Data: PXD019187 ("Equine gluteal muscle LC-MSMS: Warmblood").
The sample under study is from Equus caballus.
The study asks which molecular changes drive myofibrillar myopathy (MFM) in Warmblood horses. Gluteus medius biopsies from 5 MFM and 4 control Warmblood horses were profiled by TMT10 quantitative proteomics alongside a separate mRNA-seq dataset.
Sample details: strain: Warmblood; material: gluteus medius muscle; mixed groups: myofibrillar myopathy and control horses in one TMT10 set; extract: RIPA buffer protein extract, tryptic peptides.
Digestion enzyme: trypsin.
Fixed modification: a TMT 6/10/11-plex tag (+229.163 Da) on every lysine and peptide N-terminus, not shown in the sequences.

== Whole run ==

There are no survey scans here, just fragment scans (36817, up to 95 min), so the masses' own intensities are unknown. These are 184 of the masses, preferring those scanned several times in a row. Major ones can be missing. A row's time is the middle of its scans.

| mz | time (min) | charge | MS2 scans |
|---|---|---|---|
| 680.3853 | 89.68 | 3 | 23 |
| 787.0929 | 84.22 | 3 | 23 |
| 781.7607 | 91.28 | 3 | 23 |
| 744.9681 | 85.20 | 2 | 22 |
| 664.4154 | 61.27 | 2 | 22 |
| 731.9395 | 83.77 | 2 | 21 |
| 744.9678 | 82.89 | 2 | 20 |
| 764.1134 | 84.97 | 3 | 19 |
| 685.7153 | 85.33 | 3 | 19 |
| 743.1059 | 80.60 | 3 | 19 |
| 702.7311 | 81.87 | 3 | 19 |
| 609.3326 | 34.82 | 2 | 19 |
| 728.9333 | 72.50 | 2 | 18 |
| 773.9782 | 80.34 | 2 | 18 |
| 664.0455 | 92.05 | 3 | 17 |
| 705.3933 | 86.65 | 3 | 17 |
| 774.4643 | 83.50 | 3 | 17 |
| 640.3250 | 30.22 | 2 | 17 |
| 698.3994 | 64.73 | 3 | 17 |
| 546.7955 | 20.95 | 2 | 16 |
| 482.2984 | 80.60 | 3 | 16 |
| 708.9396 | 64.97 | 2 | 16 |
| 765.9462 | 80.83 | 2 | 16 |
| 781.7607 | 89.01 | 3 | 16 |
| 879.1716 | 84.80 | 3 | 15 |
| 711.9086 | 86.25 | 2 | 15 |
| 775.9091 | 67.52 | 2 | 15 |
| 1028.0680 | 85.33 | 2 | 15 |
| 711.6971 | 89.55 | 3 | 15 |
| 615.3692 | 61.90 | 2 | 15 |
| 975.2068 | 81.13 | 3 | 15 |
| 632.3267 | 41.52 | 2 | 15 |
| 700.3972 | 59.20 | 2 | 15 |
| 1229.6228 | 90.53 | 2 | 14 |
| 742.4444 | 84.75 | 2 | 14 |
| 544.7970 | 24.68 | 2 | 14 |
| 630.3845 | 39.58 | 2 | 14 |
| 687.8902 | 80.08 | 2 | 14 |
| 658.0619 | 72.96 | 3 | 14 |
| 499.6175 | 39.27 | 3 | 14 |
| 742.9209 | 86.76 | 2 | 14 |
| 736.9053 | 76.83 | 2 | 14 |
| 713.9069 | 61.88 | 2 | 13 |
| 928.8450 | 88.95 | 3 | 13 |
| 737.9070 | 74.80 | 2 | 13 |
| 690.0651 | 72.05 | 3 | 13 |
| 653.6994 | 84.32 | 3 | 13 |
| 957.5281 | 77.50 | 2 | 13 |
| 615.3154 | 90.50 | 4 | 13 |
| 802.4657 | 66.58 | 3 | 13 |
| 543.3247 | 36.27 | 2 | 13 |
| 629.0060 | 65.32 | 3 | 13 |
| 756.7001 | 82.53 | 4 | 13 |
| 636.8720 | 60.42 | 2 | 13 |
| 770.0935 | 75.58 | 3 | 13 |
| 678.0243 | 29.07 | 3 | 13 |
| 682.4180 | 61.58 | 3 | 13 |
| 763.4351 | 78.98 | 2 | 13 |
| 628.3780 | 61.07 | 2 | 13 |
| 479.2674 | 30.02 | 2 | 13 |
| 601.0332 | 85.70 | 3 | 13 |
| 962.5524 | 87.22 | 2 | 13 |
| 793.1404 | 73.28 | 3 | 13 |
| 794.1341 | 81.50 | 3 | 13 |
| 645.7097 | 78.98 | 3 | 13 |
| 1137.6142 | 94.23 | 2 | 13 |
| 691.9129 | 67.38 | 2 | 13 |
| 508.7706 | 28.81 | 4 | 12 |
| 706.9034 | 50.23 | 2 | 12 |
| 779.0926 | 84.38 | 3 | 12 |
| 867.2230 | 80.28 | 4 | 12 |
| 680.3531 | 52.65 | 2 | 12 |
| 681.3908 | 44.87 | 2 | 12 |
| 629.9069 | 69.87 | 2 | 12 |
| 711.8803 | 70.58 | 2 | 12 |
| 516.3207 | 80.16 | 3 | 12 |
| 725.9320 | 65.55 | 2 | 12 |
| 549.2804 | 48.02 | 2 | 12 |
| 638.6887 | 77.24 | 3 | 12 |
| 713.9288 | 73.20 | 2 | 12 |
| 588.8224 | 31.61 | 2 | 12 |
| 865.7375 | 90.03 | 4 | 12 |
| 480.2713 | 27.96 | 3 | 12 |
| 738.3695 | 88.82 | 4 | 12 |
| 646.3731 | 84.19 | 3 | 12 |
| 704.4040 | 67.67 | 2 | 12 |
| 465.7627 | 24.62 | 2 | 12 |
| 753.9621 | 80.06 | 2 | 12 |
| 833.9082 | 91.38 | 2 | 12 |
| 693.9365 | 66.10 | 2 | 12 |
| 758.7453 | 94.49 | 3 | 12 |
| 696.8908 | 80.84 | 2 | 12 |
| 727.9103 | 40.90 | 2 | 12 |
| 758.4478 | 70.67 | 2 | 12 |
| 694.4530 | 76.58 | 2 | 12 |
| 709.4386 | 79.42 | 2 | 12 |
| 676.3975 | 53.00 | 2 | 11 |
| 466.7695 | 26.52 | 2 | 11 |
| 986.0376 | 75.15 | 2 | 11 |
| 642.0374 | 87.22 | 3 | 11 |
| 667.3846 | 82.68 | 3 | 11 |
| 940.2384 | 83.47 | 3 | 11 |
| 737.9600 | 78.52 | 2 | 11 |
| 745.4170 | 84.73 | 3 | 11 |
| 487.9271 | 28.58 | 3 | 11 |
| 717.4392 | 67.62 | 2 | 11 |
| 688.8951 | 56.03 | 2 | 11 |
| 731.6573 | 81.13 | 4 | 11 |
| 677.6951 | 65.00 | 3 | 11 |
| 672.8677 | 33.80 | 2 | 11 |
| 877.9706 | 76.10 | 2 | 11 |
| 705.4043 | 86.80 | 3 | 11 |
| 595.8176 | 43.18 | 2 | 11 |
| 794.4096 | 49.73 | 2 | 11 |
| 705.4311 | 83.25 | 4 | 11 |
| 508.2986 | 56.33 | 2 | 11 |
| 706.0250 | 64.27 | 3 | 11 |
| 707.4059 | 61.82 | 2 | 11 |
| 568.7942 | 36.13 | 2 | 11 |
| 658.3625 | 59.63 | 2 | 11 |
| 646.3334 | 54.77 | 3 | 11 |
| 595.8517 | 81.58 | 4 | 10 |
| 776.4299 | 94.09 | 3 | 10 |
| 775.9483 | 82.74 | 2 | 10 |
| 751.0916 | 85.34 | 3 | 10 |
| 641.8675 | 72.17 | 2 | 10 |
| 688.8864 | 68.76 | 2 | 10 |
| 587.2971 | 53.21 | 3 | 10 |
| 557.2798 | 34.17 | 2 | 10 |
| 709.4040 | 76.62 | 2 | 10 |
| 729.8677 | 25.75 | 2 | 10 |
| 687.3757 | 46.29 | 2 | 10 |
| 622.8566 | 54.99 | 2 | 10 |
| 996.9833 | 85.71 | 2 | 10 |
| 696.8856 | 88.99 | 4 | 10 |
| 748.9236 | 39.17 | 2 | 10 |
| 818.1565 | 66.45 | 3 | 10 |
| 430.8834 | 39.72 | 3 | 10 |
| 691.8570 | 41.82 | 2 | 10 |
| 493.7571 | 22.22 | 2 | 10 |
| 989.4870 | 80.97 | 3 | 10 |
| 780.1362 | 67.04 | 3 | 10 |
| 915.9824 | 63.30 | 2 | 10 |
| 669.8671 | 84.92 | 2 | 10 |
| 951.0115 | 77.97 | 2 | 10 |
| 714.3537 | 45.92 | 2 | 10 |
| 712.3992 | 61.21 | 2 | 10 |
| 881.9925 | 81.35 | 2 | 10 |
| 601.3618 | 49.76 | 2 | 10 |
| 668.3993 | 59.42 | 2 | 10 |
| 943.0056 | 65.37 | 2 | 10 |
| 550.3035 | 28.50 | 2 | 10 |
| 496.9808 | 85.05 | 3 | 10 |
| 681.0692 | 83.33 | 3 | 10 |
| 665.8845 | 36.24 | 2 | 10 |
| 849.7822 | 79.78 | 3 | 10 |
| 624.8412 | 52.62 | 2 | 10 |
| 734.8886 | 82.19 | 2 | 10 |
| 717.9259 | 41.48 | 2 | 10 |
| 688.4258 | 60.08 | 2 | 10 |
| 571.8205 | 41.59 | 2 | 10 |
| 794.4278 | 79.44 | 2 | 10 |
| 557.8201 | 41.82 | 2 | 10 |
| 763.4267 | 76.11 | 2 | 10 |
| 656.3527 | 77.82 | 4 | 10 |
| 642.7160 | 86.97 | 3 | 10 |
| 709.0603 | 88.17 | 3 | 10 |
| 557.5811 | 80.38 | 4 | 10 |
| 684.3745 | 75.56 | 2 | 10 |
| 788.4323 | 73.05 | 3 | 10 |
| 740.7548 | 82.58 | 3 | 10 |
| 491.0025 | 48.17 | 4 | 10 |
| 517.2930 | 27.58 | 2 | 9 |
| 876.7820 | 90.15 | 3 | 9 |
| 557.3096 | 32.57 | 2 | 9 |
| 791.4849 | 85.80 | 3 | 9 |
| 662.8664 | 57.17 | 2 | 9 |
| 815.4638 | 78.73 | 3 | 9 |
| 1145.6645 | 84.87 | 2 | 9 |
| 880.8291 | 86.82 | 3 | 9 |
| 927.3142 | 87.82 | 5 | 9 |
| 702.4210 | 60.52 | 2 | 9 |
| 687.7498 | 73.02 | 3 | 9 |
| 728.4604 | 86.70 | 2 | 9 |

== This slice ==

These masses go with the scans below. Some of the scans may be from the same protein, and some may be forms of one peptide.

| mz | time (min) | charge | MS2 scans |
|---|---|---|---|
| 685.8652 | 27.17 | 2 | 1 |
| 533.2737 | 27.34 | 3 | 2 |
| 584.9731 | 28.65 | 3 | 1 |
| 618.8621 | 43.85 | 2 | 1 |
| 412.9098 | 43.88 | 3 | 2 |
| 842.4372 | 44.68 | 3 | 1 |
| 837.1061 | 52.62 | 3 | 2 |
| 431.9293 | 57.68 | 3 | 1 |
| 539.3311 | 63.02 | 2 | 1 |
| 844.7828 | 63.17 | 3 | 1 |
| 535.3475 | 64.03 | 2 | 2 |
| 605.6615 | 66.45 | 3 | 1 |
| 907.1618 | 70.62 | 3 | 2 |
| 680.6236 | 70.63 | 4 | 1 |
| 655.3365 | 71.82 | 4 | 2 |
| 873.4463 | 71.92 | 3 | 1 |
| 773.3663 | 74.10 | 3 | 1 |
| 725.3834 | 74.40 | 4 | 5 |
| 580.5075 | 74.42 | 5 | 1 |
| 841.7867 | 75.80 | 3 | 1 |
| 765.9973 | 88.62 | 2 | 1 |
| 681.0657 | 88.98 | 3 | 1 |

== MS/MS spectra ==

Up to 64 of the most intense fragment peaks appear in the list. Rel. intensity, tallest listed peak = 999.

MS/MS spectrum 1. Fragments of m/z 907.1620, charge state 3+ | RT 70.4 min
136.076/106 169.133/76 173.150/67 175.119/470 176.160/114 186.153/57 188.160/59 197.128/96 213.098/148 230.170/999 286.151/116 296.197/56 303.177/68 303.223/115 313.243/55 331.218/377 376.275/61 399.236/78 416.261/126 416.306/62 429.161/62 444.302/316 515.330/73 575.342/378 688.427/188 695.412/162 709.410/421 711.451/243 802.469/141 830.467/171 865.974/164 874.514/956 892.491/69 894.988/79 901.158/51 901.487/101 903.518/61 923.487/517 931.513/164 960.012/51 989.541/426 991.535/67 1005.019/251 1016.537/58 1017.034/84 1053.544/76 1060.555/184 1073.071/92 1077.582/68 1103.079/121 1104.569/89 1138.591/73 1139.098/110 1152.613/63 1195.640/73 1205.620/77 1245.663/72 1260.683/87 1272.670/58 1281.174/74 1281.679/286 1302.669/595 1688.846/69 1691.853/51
Assigned peaks: 136.076 is Imm-Y; 169.133 is int(PV-CO); 175.119 is y1; 197.128 is int(PV); 230.170 is cleaved tag; 286.151 is y2-NH3; 296.197 is int(PVV); 303.177 is y2; 303.223 is a1; 331.218 is b1; 399.236 is y3-NH3; 416.261 is y3; 416.306 is a2; 429.161 is int(PTDD); 444.302 is b2; 515.330 is y4; 575.342 is b3; 688.427 is b4; 709.410 is b8(2+); 711.451 is y6; 802.469 is b5; 830.467 is y12(2+); 865.974 is b11(2+); 874.514 is y7; 894.988 is y13(2+); 901.158 is p-H2O(3+); 901.487 is p-NH3(3+); 903.518 is a6; 923.487 is b12(2+); 931.513 is b6; 989.541 is y8; 1005.019 is b13(2+); 1016.537 is y15(2+); 1017.034 is y15(2+)+i; 1053.544 is b14(2+); 1060.555 is b7; 1073.071 is y16(2+); 1103.079 is b15(2+); 1104.569 is y9; 1138.591 is y17(2+); 1139.098 is y17(2+)+i; 1152.613 is b16(2+); 1205.620 is y10; 1302.669 is y11
Top candidate: TLMLNEEKPTDDYPVVLQR
P(correct): 99%
Alternative assignments: n/a

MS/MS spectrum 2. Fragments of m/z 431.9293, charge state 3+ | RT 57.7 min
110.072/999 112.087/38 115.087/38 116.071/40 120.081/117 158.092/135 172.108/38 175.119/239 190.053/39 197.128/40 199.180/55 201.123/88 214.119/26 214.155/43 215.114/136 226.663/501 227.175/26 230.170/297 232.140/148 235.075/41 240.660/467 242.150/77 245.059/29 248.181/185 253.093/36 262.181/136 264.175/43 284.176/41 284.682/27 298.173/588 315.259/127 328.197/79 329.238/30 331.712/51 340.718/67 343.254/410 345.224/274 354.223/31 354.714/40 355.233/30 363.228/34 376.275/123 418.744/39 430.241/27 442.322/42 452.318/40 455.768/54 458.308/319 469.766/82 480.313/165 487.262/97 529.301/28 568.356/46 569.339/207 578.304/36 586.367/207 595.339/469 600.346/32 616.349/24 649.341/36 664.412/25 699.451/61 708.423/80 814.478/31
Assigned peaks: 110.072 is Imm-H; 112.087 is Imm-R-NH3; 158.092 is y1-NH3; 175.119 is y1; 199.180 is int(LL-CO); 214.155 is int(LQ-CO); 215.114 is y2-NH3; 227.175 is int(LL); 230.170 is cleaved tag; 232.140 is y2; 240.660 is b2(2+); 242.150 is int(LQ); 253.093 is int(HD); 298.173 is b3(2+); 315.259 is a1; 328.197 is y3-NH3; 343.254 is b1; 345.224 is y3; 354.714 is b4(2+); 355.233 is int(LQL); 418.744 is b5(2+); 452.318 is a2; 458.308 is y4; 480.313 is b2; 569.339 is y5-NH3; 586.367 is y5; 595.339 is b3; 699.451 is y6; 708.423 is b4; 814.478 is y7
Top candidate: LHDLQLLGR
P(correct): 99%
Alternative assignments: n/a

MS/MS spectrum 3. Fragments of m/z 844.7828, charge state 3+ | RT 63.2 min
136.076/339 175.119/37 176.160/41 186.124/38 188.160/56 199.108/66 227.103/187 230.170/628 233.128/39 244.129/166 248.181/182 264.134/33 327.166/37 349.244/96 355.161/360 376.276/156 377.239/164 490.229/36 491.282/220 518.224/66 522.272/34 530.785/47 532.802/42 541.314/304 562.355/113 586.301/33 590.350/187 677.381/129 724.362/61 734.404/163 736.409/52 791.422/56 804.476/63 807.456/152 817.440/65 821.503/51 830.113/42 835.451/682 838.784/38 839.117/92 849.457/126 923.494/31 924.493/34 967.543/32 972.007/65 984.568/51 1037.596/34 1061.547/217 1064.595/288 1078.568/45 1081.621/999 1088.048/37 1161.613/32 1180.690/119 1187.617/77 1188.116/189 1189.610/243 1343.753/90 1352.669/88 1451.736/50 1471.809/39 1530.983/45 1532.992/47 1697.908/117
Assigned peaks: 136.076 is Imm-Y; 199.108 is int(TP); 227.103 is int(PE); 230.170 is cleaved tag; 244.129 is int(VSG); 349.244 is a1; 355.161 is int(PEQ); 376.276 is y1; 377.239 is b1; 491.282 is b2; 518.224 is int(PEQY); 532.802 is y7-NH3(2+); 541.314 is y7(2+); 562.355 is a3; 590.350 is b3; 677.381 is b4; 734.404 is b5; 736.409 is y10(2+); 804.476 is y5-NH3; 807.456 is a6; 817.440 is b6-H2O; 821.503 is y5; 835.451 is b6; 838.784 is p-H2O(3+); 839.117 is p-NH3(3+); 849.457 is y12(2+); 967.543 is y6-NH3; 972.007 is y15(2+); 984.568 is y6; 1061.547 is b8; 1064.595 is y7-NH3; 1078.568 is y17(2+); 1081.621 is y7; 1161.613 is a9; 1180.690 is y8; 1189.610 is b9; 1343.753 is y9; 1352.669 is b10; 1451.736 is b11; 1471.809 is y10; 1697.908 is y12
Top candidate: FNVSGTPEQYVPYSTTRK
P(correct): 99%
Alternative assignments: n/a

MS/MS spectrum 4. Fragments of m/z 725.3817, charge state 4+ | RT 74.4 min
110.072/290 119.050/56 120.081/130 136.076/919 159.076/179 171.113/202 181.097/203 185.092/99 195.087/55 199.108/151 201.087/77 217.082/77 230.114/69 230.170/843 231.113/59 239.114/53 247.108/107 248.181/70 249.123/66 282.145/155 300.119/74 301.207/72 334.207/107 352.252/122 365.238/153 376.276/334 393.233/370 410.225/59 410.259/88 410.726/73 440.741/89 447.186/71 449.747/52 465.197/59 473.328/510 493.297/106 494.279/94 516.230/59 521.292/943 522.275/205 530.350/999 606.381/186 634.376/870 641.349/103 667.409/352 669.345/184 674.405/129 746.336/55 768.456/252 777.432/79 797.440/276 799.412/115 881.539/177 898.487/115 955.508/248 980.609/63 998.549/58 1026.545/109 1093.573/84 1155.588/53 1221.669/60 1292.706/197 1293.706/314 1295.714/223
Assigned peaks: 110.072 is Imm-H; 120.081 is Imm-F; 136.076 is Imm-Y; 159.076 is int(TG); 171.113 is int(PT-CO); 181.097 is int(PT-H2O); 195.087 is int(HG); 199.108 is int(PT); 201.087 is int(AE); 217.082 is int(SE); 230.114 is int(TGA); 230.170 is cleaved tag; 231.113 is int(FT-H2O); 239.114 is int(TH); 249.123 is int(FT); 334.207 is y4(2+); 365.238 is a1; 376.276 is y1; 393.233 is b1; 465.197 is int(TSEF); 473.328 is y2; 493.297 is a2; 516.230 is int(PTTSE); 521.292 is b2; 530.350 is y3; 606.381 is a3; 634.376 is b3; 667.409 is y4; 768.456 is y5; 797.440 is b4; 881.539 is y6; 898.487 is b5; 955.508 is b6; 980.609 is y7; 998.549 is a7; 1026.545 is b7; 1155.588 is b8
Top candidate: YQLYTGAEPTTSEFTVLTHGPK
P(correct): 99%
Alternative assignments: n/a

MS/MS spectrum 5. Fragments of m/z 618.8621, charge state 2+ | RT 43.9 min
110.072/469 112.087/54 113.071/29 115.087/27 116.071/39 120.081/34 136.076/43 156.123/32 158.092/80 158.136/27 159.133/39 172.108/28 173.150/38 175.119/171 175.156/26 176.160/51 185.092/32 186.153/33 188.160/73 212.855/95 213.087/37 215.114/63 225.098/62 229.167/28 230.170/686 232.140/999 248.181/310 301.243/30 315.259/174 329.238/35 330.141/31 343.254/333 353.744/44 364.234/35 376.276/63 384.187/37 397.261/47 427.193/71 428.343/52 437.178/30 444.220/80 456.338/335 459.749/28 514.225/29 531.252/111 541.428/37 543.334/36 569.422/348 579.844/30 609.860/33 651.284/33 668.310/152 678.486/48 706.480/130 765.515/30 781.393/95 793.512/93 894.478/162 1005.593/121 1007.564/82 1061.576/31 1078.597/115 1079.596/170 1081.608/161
Assigned peaks: 110.072 is Imm-H; 112.087 is Imm-R-NH3; 158.092 is y1-NH3; 175.119 is y1; 185.092 is int(SP); 213.087 is int(PD); 215.114 is y2-NH3; 225.098 is int(HS); 230.170 is cleaved tag; 232.140 is y2; 315.259 is a1; 330.141 is y3-NH3; 343.254 is b1; 353.744 is b4(2+); 364.234 is int(LLH); 397.261 is b5(2+); 427.193 is y4-NH3; 428.343 is a2; 437.178 is int(HSPD); 444.220 is y4; 456.338 is b2; 514.225 is y5-NH3; 531.252 is y5; 541.428 is a3; 569.422 is b3; 609.860 is p-H2O(2+); 651.284 is y6-NH3; 668.310 is y6; 678.486 is a4; 706.480 is b4; 765.515 is a5; 781.393 is y7; 793.512 is b5; 894.478 is y8; 1005.593 is b7
Top candidate: LLLHSPDGR
P(correct): 99%
Alternative assignments: n/a

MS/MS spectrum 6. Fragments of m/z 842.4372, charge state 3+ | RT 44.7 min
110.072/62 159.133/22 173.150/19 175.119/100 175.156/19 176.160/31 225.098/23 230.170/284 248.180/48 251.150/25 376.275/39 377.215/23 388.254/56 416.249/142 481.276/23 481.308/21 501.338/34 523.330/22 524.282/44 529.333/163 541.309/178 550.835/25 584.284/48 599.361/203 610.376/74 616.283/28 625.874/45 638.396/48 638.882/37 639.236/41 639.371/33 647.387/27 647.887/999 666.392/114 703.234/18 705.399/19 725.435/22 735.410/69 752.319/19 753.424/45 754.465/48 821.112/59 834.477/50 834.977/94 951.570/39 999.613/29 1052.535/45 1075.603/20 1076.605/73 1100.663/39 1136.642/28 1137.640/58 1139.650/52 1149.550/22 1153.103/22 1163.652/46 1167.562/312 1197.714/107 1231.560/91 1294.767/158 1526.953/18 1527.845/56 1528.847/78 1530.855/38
Assigned peaks: 110.072 is Imm-H; 175.119 is y1; 225.098 is int(HS); 230.170 is cleaved tag; 251.150 is int(LH); 377.215 is b4(2+); 388.254 is a1; 416.249 is b1; 501.338 is a2; 524.282 is y5-NH3; 529.333 is b2; 541.309 is y5; 550.835 is y8(2+); 599.361 is y9(2+); 616.283 is b8(2+); 638.396 is a3; 638.882 is y10-H2O(2+); 639.371 is y10-NH3(2+); 647.887 is y10(2+); 666.392 is b3; 705.399 is y11(2+); 725.435 is a4; 735.410 is b4-H2O; 753.424 is b4; 754.465 is int(PPTTK); 821.112 is p-CH4SO(3+); 999.613 is y7; 1052.535 is b7-CH4SO; 1100.663 is y8; 1167.562 is b8-CH4SO; 1197.714 is y9; 1231.560 is b8; 1294.767 is y10
Top candidate: WLHSM[+15.9949]TDDPPTTKPPTAR
P(correct): 99%
Alternative assignments: n/a

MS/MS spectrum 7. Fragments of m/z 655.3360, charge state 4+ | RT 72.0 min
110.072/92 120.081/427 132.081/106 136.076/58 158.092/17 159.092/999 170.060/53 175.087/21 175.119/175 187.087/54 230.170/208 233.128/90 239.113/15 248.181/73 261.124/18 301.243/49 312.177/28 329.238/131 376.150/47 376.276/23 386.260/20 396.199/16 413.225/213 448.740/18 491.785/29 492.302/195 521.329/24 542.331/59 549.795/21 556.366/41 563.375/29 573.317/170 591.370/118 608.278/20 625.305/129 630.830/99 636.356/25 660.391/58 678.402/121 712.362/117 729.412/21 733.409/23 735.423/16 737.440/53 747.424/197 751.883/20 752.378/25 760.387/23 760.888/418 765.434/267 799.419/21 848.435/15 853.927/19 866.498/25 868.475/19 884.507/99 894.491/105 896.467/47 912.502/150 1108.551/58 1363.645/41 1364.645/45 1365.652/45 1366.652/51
Assigned peaks: 110.072 is Imm-H; 120.081 is Imm-F; 136.076 is Imm-Y; 158.092 is y1-NH3; 159.092 is Imm-W; 175.119 is y1; 230.170 is cleaved tag; 233.128 is int(PY-CO); 239.113 is int(TH); 261.124 is int(PY); 301.243 is a1; 312.177 is y2; 329.238 is b1; 376.150 is int(PYD); 396.199 is y3-NH3; 413.225 is y3; 491.785 is y6(2+); 492.302 is b2; 521.329 is int(YK); 563.375 is a3; 573.317 is y7(2+); 591.370 is b3; 608.278 is y5-NH3; 625.305 is y5; 630.830 is y8(2+); 636.356 is int(DYK); 660.391 is b4-H2O; 678.402 is b4; 712.362 is y9(2+); 733.409 is int(DYKP); 737.440 is a5; 747.424 is b5-H2O; 751.883 is y10-H2O(2+); 752.378 is y10-NH3(2+); 760.888 is y10(2+); 765.434 is b5; 799.419 is int(YDYK); 853.927 is y11(2+); 884.507 is a6; 894.491 is b6-H2O; 896.467 is int(PYDYK); 912.502 is b6
Top candidate: VYVSSFWPYDYKPDTHR
P(correct): 99%
Alternative assignments: n/a

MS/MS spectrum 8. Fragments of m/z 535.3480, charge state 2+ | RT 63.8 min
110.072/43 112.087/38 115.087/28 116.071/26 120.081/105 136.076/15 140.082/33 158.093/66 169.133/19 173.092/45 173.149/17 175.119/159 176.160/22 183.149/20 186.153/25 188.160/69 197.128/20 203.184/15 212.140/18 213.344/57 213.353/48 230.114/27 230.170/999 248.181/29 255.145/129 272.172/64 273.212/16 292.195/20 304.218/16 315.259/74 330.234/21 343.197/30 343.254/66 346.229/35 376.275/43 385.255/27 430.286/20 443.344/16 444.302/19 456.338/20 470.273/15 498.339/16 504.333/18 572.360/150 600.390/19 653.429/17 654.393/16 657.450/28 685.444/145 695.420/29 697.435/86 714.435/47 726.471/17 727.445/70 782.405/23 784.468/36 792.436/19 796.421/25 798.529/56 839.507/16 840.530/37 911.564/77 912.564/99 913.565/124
Assigned peaks: 112.087 is Imm-R-NH3; 158.093 is y1-NH3; 175.119 is y1; 230.170 is cleaved tag; 255.145 is y2-NH3; 272.172 is y2; 315.259 is a1; 343.197 is int(TQL); 343.254 is b1; 385.255 is y3; 444.302 is b2; 498.339 is y4; 572.360 is b3; 657.450 is a4; 685.444 is b4; 727.445 is y6; 798.529 is b5
Top candidate: ITQLLPR
P(correct): 99%
Alternative assignments: n/a

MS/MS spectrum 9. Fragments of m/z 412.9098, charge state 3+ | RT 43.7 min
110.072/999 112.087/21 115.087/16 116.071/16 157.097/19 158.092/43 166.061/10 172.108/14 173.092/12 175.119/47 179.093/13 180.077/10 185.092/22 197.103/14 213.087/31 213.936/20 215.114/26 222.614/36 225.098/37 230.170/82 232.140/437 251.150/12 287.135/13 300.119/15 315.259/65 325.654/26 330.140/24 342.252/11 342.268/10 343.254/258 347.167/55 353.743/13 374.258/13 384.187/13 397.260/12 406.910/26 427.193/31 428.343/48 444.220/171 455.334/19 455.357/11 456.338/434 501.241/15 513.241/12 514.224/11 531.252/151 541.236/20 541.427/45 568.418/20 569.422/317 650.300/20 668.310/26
The same neutral mass as scan 5, at another charge and at about the same time. Recurring here: that scan's b3, b4(2+), b5(2+), y1, y2, y4, y5 and y6.
Assigned peaks: 110.072 is Imm-H; 112.087 is Imm-R-NH3; 157.097 is int(SP-CO); 158.092 is y1-NH3; 175.119 is y1; 185.092 is int(SP); 197.103 is int(HS-CO); 213.087 is int(PD); 215.114 is y2-NH3; 222.614 is y4(2+); 225.098 is int(HS); 230.170 is cleaved tag; 232.140 is y2; 251.150 is int(LH); 300.119 is int(SPD); 315.259 is a1; 325.654 is y6-H2O(2+); 330.140 is y3-NH3; 343.254 is b1; 347.167 is y3; 353.743 is b4(2+); 397.260 is b5(2+); 406.910 is p-H2O(3+); 427.193 is y4-NH3; 428.343 is a2; 444.220 is y4; 456.338 is b2; 513.241 is y5-H2O; 514.224 is y5-NH3; 531.252 is y5; 541.427 is a3; 569.422 is b3; 650.300 is y6-H2O; 668.310 is y6
Top candidate: LLLHSPDGR
P(correct): 99%
Alternative assignments: n/a

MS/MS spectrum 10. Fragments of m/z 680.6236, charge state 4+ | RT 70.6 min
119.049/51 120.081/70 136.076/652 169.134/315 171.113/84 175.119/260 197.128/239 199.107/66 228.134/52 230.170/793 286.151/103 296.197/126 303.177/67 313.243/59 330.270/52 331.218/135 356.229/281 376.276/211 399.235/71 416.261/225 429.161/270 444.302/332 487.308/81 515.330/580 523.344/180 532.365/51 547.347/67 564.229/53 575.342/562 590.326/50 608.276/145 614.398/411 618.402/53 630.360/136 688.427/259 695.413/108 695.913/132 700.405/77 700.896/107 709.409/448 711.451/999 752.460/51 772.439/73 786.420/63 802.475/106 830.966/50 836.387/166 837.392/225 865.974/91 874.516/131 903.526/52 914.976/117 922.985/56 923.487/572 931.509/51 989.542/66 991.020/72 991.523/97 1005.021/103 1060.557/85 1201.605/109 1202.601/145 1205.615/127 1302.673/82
Same neutral mass as scan 1, at another charge and at about the same time. Shared peaks include scan 1's y2, y3, y4, y6, y7, y8, y10 and y11.
Assigned peaks: 136.076 is Imm-Y; 169.134 is int(PV-CO); 171.113 is int(PT-CO); 175.119 is y1; 197.128 is int(PV); 199.107 is int(PT); 228.134 is int(LN); 230.170 is cleaved tag; 286.151 is y2-NH3; 296.197 is int(PVV); 303.177 is y2; 331.218 is b1; 356.229 is y6(2+); 399.235 is y3-NH3; 416.261 is y3; 429.161 is int(PTDD); 444.302 is b2; 487.308 is int(EK); 515.330 is y4; 547.347 is a3; 575.342 is b3; 614.398 is y5; 688.427 is b4; 700.405 is b8-H2O(2+); 700.896 is b8-NH3(2+); 709.409 is b8(2+); 711.451 is y6; 802.475 is b5; 865.974 is b11(2+); 874.516 is y7; 903.526 is a6; 914.976 is b12-NH3(2+); 923.487 is b12(2+); 931.509 is b6; 989.542 is y8; 1005.021 is b13(2+); 1060.557 is b7; 1205.615 is y10; 1302.673 is y11
Top candidate: TLMLNEEKPTDDYPVVLQR
P(correct): 99%
Alternative assignments: n/a

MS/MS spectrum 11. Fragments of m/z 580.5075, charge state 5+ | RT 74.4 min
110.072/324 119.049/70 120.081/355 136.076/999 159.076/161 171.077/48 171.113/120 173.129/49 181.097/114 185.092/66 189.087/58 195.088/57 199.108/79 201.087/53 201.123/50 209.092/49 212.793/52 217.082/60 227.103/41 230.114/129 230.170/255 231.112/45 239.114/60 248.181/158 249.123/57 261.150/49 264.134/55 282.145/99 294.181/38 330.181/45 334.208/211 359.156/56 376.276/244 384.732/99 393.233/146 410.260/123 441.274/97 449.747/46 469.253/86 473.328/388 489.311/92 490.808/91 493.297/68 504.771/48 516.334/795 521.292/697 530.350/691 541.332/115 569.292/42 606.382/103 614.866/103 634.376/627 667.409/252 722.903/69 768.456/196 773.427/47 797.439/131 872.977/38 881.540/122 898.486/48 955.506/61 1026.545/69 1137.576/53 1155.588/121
Same neutral mass as scan 4, in a different charge state and at about the same time. Recurring here: scan 4's b8, y1, y2, y3, y4, y4(2+), y5 and y6.
Assigned peaks: 110.072 is Imm-H; 120.081 is Imm-F; 136.076 is Imm-Y; 159.076 is int(TG); 171.077 is int(TS-H2O); 171.113 is int(PT-CO); 173.129 is int(TV-CO); 181.097 is int(PT-H2O); 189.087 is int(TS); 195.088 is int(HG); 199.108 is int(PT); 201.087 is int(AE); 201.123 is int(TV); 209.092 is int(EP-H2O); 217.082 is int(SE); 227.103 is int(EP); 230.114 is int(TGA); 230.170 is cleaved tag; 231.112 is int(FT-H2O); 239.114 is int(TH); 249.123 is int(FT); 334.208 is y4(2+); 359.156 is int(TGAE); 376.276 is y1; 384.732 is y5(2+); 393.233 is b1; 441.274 is y6(2+); 473.328 is y2; 490.808 is y7(2+); 493.297 is a2; 521.292 is b2; 530.350 is y3; 541.332 is y8(2+); 606.382 is a3; 614.866 is y9(2+); 634.376 is b3; 667.409 is y4; 722.903 is y11(2+); 768.456 is y5; 773.427 is y12(2+); 797.439 is b4; 881.540 is y6; 898.486 is b5; 955.506 is b6; 1026.545 is b7; 1137.576 is b8-H2O; 1155.588 is b8
Top candidate: YQLYTGAEPTTSEFTVLTHGPK
P(correct): 99%
Alternative assignments: n/a

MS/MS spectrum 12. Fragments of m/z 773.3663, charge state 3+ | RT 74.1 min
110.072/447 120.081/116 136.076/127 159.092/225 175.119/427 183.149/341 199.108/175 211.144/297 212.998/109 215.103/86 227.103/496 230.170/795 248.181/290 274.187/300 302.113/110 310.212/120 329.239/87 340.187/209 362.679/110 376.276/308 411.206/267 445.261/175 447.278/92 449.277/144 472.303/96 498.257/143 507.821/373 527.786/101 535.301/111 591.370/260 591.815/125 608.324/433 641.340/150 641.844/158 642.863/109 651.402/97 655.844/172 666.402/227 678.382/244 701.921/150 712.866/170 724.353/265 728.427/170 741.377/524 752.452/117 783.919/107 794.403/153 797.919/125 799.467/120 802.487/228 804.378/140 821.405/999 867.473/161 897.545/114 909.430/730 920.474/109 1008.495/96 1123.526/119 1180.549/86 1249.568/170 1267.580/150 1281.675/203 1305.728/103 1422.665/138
Assigned peaks: 110.072 is Imm-H; 136.076 is Imm-Y; 159.092 is Imm-W; 175.119 is y1; 230.170 is cleaved tag; 362.679 is y5(2+); 411.206 is y6(2+); 445.261 is b2; 498.257 is y3; 608.324 is b3; 724.353 is y5; 794.403 is b4; 804.378 is y6-NH3; 821.405 is y6; 909.430 is b5; 920.474 is y7; 1008.495 is b6; 1123.526 is b7; 1180.549 is b8; 1249.568 is b9-H2O; 1267.580 is b9
Top candidate: NTYWDVDGSMVPPEWHR
P(correct): 99%
Alternative assignments: n/a

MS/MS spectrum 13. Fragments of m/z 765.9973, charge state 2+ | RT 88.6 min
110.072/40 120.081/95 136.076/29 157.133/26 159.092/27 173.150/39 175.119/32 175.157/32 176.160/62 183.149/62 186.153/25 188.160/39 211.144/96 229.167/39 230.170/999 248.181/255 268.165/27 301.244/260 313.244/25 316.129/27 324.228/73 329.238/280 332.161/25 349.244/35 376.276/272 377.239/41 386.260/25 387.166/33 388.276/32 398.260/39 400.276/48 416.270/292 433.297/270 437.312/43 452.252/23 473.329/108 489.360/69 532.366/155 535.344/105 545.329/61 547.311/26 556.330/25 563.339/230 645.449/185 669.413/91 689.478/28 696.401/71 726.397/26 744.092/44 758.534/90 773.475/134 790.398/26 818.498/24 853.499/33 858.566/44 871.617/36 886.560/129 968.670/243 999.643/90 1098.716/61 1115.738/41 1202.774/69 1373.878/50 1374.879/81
Assigned peaks: 120.081 is Imm-F; 183.149 is int(PL-CO); 211.144 is int(PL); 230.170 is cleaved tag; 301.244 is a1; 324.228 is int(PLI); 329.238 is b1; 332.161 is int(SFP); 376.276 is y1; 388.276 is a2; 398.260 is b2-H2O; 416.270 is b2; 433.297 is y2; 437.312 is int(PLIL); 532.366 is y3; 535.344 is a3; 545.329 is b3-H2O; 563.339 is b3; 645.449 is y4; 758.534 is y5; 773.475 is b5; 858.566 is a6; 871.617 is y6; 886.560 is b6; 968.670 is y7; 999.643 is b7; 1098.716 is b8; 1115.738 is y8; 1202.774 is y9
Top candidate: VSFPLILVGK
P(correct): 99%
Alternative assignments: n/a

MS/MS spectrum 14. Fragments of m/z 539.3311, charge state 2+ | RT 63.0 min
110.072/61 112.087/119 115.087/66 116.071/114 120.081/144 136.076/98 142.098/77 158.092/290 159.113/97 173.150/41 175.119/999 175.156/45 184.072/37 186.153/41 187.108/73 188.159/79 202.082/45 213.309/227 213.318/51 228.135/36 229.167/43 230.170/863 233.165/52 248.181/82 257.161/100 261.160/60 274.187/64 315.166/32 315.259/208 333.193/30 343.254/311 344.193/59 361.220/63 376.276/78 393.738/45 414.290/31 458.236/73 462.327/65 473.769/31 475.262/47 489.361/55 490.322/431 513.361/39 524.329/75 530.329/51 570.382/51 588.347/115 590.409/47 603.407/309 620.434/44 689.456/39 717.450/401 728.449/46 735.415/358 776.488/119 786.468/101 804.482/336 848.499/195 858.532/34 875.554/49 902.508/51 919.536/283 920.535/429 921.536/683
Assigned peaks: 112.087 is Imm-R-NH3; 120.081 is Imm-F; 158.092 is y1-NH3; 159.113 is int(SV-CO); 175.119 is y1; 184.072 is int(NS-H2O); 187.108 is int(SV); 202.082 is int(NS); 228.135 is int(LN); 230.170 is cleaved tag; 233.165 is int(FL-CO); 257.161 is y2-NH3; 261.160 is int(FL); 274.187 is y2; 315.166 is int(LNS); 315.259 is a1; 343.254 is b1; 344.193 is y3-NH3; 361.220 is y3; 458.236 is y4-NH3; 462.327 is a2; 475.262 is y4; 490.322 is b2; 530.329 is p-H2O(2+); 588.347 is y5; 603.407 is b3; 689.456 is a4; 717.450 is b4; 735.415 is y6; 776.488 is a5; 786.468 is b5-H2O; 804.482 is b5
Top candidate: LFLNSVR
P(correct): 99%
Alternative assignments: n/a

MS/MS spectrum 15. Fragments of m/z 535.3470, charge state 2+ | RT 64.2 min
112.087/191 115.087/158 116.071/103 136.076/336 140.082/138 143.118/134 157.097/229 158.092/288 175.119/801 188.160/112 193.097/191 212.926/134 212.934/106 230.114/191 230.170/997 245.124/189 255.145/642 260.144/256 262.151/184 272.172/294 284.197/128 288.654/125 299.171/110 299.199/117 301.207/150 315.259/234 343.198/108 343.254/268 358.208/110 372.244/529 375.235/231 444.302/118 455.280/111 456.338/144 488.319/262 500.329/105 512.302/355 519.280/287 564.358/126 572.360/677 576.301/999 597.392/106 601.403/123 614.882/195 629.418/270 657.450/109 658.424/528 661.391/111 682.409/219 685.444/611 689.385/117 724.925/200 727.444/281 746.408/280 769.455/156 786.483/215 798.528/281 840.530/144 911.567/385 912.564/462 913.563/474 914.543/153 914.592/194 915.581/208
Same precursor as scan 8 and at about the same time. The peaks in common include scan 8's b1, b2, b3, b4, b5, y1, y2 and y6.
Assigned peaks: 112.087 is Imm-R-NH3; 158.092 is y1-NH3; 175.119 is y1; 230.170 is cleaved tag; 255.145 is y2-NH3; 272.172 is y2; 315.259 is a1; 343.198 is int(TQL); 343.254 is b1; 444.302 is b2; 572.360 is b3; 657.450 is a4; 685.444 is b4; 727.444 is y6; 798.528 is b5
Top candidate: ITQLLPR
P(correct): 99%
Alternative assignments: n/a

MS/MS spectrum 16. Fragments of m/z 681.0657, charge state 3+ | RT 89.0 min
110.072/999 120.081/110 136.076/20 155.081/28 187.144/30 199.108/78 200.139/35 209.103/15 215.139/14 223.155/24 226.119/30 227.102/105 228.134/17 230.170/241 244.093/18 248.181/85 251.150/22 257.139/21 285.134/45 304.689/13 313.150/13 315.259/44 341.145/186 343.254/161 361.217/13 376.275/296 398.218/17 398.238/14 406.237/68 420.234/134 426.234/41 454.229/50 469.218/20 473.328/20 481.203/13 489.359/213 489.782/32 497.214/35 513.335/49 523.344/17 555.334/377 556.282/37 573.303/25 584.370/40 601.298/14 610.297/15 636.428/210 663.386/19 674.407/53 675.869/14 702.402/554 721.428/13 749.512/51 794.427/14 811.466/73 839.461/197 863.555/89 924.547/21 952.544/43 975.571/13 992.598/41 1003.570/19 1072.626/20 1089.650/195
Assigned peaks: 110.072 is Imm-H; 120.081 is Imm-F; 199.108 is int(PE-CO); 200.139 is int(NL-CO); 223.155 is int(HI-CO); 227.102 is int(PE); 228.134 is int(NL); 230.170 is cleaved tag; 244.093 is int(EN); 251.150 is int(HI); 257.139 is int(FH-CO); 285.134 is int(FH); 315.259 is a1; 341.145 is int(PEN); 343.254 is b1; 376.275 is y1; 398.218 is int(FHI); 420.234 is b5(2+); 454.229 is int(IPEN); 489.359 is y2; 497.214 is int(PDFH); 555.334 is b3; 601.298 is int(PENLF); 610.297 is int(PDFHI); 636.428 is y3; 674.407 is a4; 702.402 is b4; 749.512 is y4; 811.466 is a5; 839.461 is b5; 863.555 is y5; 924.547 is a6; 952.544 is b6; 975.571 is y6-NH3; 992.598 is y6; 1072.626 is y7-NH3; 1089.650 is y7
Top candidate: LPDFHIPENLFLK
P(correct): 99%
Alternative assignments: n/a

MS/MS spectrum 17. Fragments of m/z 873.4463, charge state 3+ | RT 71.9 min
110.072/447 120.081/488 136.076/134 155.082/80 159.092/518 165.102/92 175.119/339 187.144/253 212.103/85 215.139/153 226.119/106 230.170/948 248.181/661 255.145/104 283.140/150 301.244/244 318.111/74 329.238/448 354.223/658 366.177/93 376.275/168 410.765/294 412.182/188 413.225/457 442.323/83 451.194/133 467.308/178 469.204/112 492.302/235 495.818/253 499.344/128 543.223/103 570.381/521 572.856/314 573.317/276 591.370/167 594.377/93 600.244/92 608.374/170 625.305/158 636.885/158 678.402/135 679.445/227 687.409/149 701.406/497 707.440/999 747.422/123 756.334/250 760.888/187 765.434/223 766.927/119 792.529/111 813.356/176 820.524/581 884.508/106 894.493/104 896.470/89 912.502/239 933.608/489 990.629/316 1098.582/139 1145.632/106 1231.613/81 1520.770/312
Same neutral mass as scan 7, at another charge and at about the same time. The peaks in common include scan 7's b4, b5, b6, y1, y3, y5, y7(2+) and y10(2+).
Assigned peaks: 110.072 is Imm-H; 120.081 is Imm-F; 136.076 is Imm-Y; 159.092 is Imm-W; 175.119 is y1; 230.170 is cleaved tag; 301.244 is a1; 329.238 is b1; 413.225 is y3; 451.194 is int(PDTH); 492.302 is b2; 573.317 is y7(2+); 591.370 is b3; 625.305 is y5; 678.402 is b4; 747.422 is b5-H2O; 760.888 is y10(2+); 765.434 is b5; 884.508 is a6; 894.493 is b6-H2O; 896.470 is int(PYDYK); 912.502 is b6; 1098.582 is b7; 1145.632 is y7; 1520.770 is y10
Top candidate: VYVSSFWPYDYKPDTHR
P(correct): 99%
Alternative assignments: n/a

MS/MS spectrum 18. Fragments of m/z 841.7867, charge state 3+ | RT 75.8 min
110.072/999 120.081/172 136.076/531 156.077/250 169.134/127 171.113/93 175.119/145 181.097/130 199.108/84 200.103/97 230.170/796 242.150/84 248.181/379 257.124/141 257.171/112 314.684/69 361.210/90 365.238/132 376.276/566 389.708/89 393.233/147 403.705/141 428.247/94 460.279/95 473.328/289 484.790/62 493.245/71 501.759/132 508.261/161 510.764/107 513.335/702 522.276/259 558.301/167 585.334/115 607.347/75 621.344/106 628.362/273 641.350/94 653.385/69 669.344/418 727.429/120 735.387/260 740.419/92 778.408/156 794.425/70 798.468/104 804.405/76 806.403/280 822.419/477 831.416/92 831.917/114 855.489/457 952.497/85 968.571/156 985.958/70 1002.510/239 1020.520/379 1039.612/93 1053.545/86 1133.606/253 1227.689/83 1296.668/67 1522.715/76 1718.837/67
Assigned peaks: 110.072 is Imm-H; 136.076 is Imm-Y; 171.113 is int(IG); 181.097 is int(PT-H2O); 199.108 is int(PT); 230.170 is cleaved tag; 242.150 is int(AIG); 257.171 is y2(2+); 314.684 is y3(2+); 365.238 is a1; 376.276 is y1; 393.233 is b1; 428.247 is y6(2+); 484.790 is y7(2+); 508.261 is b2; 513.335 is y2; 621.344 is b3; 628.362 is y3; 727.429 is y4; 735.387 is b4; 794.425 is y13-NH3(2+); 798.468 is y5; 804.405 is b5-H2O; 822.419 is b5; 855.489 is y6; 968.571 is y7; 1002.510 is b7-H2O; 1020.520 is b7; 1039.612 is y8; 1133.606 is b8; 1227.689 is y10; 1296.668 is b9
Top candidate: YDLNSPTLYSTAIGAVDHK
P(correct): 99%
Alternative assignments: n/a

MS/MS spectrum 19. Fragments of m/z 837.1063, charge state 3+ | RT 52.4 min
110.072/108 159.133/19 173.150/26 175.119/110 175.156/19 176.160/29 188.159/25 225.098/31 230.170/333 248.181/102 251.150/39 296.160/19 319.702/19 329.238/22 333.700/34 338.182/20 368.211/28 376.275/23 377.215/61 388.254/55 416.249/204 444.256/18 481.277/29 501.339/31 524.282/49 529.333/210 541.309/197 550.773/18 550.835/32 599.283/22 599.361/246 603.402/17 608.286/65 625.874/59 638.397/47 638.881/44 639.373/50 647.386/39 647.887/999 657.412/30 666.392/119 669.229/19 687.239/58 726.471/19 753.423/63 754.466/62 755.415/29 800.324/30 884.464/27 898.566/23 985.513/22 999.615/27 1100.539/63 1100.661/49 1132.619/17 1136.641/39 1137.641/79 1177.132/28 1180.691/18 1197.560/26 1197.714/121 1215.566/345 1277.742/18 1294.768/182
Relative to scan 6, this peptide measures about 15.99 Da lighter. The peaks in common include that scan's y5, y7, y8, y8(2+), y9, y9(2+), y10 and y10(2+). Shifted by that mass, divided by the ion's charge: that scan's b8 to 1215.566, b8(2+) to 608.286.
Assigned peaks: 110.072 is Imm-H; 175.119 is y1; 225.098 is int(HS); 230.170 is cleaved tag; 251.150 is int(LH); 296.160 is int(PPT); 333.700 is b3(2+); 338.182 is int(LHS); 368.211 is b4-H2O(2+); 377.215 is b4(2+); 388.254 is a1; 416.249 is b1; 444.256 is y4; 501.339 is a2; 524.282 is y5-NH3; 529.333 is b2; 541.309 is y5; 550.773 is b7(2+); 550.835 is y8(2+); 599.283 is b8-H2O(2+); 599.361 is y9(2+); 608.286 is b8(2+); 638.397 is a3; 638.881 is y10-H2O(2+); 639.373 is y10-NH3(2+); 647.887 is y10(2+); 657.412 is int(PTTK); 666.392 is b3; 753.423 is b4; 754.466 is int(PPTTK); 884.464 is b5; 898.566 is y6; 985.513 is b6; 999.615 is y7; 1100.539 is b7; 1100.661 is y8; 1180.691 is y9-NH3; 1197.560 is b8-H2O; 1197.714 is y9; 1215.566 is b8; 1277.742 is y10-NH3; 1294.768 is y10
Top candidate: WLHSMTDDPPTTKPPTAR
P(correct): 99%
Alternative assignments: n/a

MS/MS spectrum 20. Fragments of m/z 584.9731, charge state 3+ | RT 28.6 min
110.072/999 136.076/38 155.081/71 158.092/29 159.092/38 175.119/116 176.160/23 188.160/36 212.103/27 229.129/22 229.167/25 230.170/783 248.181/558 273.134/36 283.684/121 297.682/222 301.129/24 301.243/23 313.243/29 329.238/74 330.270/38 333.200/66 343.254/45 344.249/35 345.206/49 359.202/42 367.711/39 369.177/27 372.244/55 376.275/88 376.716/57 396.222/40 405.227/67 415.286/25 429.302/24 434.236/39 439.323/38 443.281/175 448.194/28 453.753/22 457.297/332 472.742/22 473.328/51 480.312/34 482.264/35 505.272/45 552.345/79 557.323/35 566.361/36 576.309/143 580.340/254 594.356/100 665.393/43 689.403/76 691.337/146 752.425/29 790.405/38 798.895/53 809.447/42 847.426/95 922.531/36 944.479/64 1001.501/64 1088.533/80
Assigned peaks: 110.072 is Imm-H; 155.081 is int(GP); 158.092 is y1-NH3; 175.119 is y1; 212.103 is int(GPG); 229.129 is y2-NH3; 230.170 is cleaved tag; 297.682 is b3(2+); 301.243 is a1; 329.238 is b1; 333.200 is b4(2+); 367.711 is b5-H2O(2+); 369.177 is int(PGVD); 376.716 is b5(2+); 396.222 is b6-H2O(2+); 405.227 is b6(2+); 429.302 is a2; 434.236 is y4; 453.753 is b7(2+); 457.297 is b2; 472.742 is y10(2+); 482.264 is b8(2+); 505.272 is y5; 566.361 is a3; 576.309 is y6; 594.356 is b3; 665.393 is b4; 691.337 is y7; 752.425 is b5; 790.405 is y8; 809.447 is b6; 847.426 is y9; 944.479 is y10; 1001.501 is y11; 1088.533 is y12
Top candidate: VQHASGPGVDAASTAR
P(correct): 99%
Alternative assignments: n/a

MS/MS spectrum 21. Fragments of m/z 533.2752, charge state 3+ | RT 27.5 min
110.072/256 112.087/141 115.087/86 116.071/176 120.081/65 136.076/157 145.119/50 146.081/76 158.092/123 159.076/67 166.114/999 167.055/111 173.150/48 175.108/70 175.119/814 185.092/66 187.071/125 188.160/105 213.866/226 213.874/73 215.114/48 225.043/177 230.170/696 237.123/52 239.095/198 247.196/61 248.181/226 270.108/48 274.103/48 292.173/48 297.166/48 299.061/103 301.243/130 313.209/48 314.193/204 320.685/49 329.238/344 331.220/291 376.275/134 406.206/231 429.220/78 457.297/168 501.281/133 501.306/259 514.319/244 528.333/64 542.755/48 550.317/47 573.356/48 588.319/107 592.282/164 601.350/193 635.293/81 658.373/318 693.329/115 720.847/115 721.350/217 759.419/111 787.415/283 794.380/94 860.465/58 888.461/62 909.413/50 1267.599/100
Assigned peaks: 112.087 is Imm-R-NH3; 136.076 is Imm-Y; 158.092 is y1-NH3; 159.076 is int(GE-CO); 166.114 is y2(2+); 175.119 is y1; 187.071 is int(GE); 215.114 is y3-NH3(2+); 230.170 is cleaved tag; 274.103 is int(SGE); 301.243 is a1; 313.209 is y2-H2O; 314.193 is y2-NH3; 329.238 is b1; 331.220 is y2; 406.206 is y6(2+); 429.220 is y3-NH3; 457.297 is b2; 514.319 is b3; 542.755 is y9(2+); 573.356 is a4; 592.282 is y4-NH3; 601.350 is b4; 635.293 is y11(2+); 658.373 is b5; 693.329 is y5-NH3; 759.419 is a6; 787.415 is b6; 794.380 is y6-NH3; 860.465 is a7; 888.461 is b7; 1267.599 is b10
Top candidate: VQGSGETTYDRR
P(correct): 99%
Alternative assignments: n/a

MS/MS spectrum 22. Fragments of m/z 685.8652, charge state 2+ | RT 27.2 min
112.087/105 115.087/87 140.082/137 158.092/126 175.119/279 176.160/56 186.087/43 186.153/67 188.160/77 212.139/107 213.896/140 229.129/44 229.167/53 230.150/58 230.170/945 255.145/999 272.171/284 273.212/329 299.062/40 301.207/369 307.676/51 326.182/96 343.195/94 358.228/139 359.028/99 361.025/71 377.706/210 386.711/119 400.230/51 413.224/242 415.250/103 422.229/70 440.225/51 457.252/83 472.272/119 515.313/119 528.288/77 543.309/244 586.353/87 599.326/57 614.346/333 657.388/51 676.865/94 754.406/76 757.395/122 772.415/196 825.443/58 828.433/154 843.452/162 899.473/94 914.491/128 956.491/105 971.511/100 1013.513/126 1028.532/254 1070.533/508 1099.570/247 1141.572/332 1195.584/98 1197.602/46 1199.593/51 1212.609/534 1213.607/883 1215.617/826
Assigned peaks: 112.087 is Imm-R-NH3; 158.092 is y1-NH3; 175.119 is y1; 186.087 is int(GGA); 230.170 is cleaved tag; 255.145 is y2-NH3; 272.171 is y2; 273.212 is a1; 301.207 is b1; 326.182 is y3-NH3; 358.228 is b2; 400.230 is y4; 415.250 is b3; 440.225 is y5-NH3; 457.252 is y5; 472.272 is b4; 515.313 is a5; 528.288 is y6; 543.309 is b5; 586.353 is a6; 599.326 is y7; 614.346 is b6; 676.865 is p-H2O(2+); 754.406 is b8-H2O; 757.395 is y9; 772.415 is b8; 825.443 is b9-H2O; 828.433 is y10; 843.452 is b9; 899.473 is y11; 914.491 is b10; 956.491 is y12; 971.511 is b11; 1013.513 is y13; 1028.532 is b12; 1070.533 is y14; 1099.570 is b13
Top candidate: AGGGAAASAAGGAPR
P(correct): 99%
Alternative assignments: n/a

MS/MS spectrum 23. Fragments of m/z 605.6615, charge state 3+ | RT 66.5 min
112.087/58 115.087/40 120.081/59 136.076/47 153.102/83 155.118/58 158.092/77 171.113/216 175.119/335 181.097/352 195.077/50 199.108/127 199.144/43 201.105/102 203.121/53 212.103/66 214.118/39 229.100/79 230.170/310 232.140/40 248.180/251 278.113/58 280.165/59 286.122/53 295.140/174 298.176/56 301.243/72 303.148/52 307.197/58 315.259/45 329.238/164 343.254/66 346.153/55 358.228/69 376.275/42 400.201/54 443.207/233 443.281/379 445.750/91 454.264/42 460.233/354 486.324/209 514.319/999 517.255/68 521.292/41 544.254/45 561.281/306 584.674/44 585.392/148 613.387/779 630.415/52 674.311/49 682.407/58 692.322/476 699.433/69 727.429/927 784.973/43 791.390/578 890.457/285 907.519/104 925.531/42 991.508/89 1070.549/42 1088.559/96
Assigned peaks: 112.087 is Imm-R-NH3; 158.092 is y1-NH3; 171.113 is int(AV); 175.119 is y1; 181.097 is int(PT-H2O); 199.108 is int(PT); 199.144 is int(VV); 201.105 is int(PM-CO); 212.103 is int(NP); 214.118 is int(VN); 229.100 is int(PM); 230.170 is cleaved tag; 232.140 is y2; 280.165 is int(PTV-H2O); 286.122 is int(PMG); 298.176 is int(PTV); 301.243 is a1; 329.238 is b1; 346.153 is y3-NH3; 443.207 is y4-NH3; 443.281 is b2; 460.233 is y4; 486.324 is a3; 514.319 is b3; 544.254 is y5-NH3; 561.281 is y5; 585.392 is a4; 613.387 is b4; 674.311 is y6-H2O; 692.322 is y6; 699.433 is a5; 727.429 is b5; 791.390 is y7; 890.457 is y8; 907.519 is b7-H2O; 925.531 is b7; 991.508 is y9; 1070.549 is y10-H2O; 1088.559 is y10
Top candidate: VNAVNPTVVMTPMGR
P(correct): 99%
Alternative assignments: n/a

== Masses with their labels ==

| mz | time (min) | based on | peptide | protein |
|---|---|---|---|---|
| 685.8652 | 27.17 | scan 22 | AGGGAAASAAGGAPR | LAGE3 |
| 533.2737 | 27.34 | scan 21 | VQGSGETTYDRR | APOB |
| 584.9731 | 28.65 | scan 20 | VQHASGPGVDAASTAR | LAGE3 |
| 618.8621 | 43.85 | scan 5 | LLLHSPDGR | SRL |
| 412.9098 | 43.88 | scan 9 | LLLHSPDGR | SRL |
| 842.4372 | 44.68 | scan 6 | WLHSM[+15.9949]TDDPPTTKPPTAR | NDUFA12 |
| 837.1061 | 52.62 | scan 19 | WLHSMTDDPPTTKPPTAR | NDUFA12 |
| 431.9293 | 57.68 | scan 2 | LHDLQLLGR | APOB |
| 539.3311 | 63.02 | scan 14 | LFLNSVR | APOB |
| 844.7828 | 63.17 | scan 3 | FNVSGTPEQYVPYSTTRK | NDUFA12 |
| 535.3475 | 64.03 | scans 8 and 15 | ITQLLPR | APOB |
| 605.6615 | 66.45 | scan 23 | VNAVNPTVVMTPMGR | DCXR |
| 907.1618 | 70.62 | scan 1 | TLMLNEEKPTDDYPVVLQR | SRL |
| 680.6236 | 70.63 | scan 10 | TLMLNEEKPTDDYPVVLQR | SRL |
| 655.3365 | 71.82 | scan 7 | VYVSSFWPYDYKPDTHR | SRL |
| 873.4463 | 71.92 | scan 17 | VYVSSFWPYDYKPDTHR | SRL |
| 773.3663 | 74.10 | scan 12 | NTYWDVDGSMVPPEWHR | NDUFA12 |
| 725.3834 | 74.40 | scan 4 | YQLYTGAEPTTSEFTVLTHGPK | SRL |
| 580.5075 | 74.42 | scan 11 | YQLYTGAEPTTSEFTVLTHGPK | SRL |
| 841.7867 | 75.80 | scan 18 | YDLNSPTLYSTAIGAVDHK | APOB |
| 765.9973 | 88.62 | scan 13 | VSFPLILVGK | APOB |
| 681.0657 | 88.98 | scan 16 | LPDFHIPENLFLK | APOB |

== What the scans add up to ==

- Scans 1, 4, 5, 7, 9, 10, 11 and 17: 4 peptides of Sarcalumenin (SRL, F6WRB4). These scans cover residues 67-75, 400-418, 480-501 and 647-663 of its 832 residues.
- Scans 2, 8, 13, 14, 15, 16, 18 and 21: 7 peptides of Apolipoprotein B (APOB, A0A3Q2HRX3). These scans cover residues 572-578, 784-799, 1263-1275, 1399-1410, 3053-3062 and 3454-3472 of its 4562 residues.
- Scans 3, 6, 12 and 19: 3 peptides of NADH dehydrogenase [ubiquinone] 1 alpha subcomplex subunit 12 (NDUFA12, F6UTA5). These scans cover residues 72-106 and 115-132 of its 145 residues.
- Scans 20 and 22: 2 peptides of L antigen family member 3 (LAGE3, A0A3Q2HA32). These scans cover residues 28-42 and 46-61 of its 153 residues.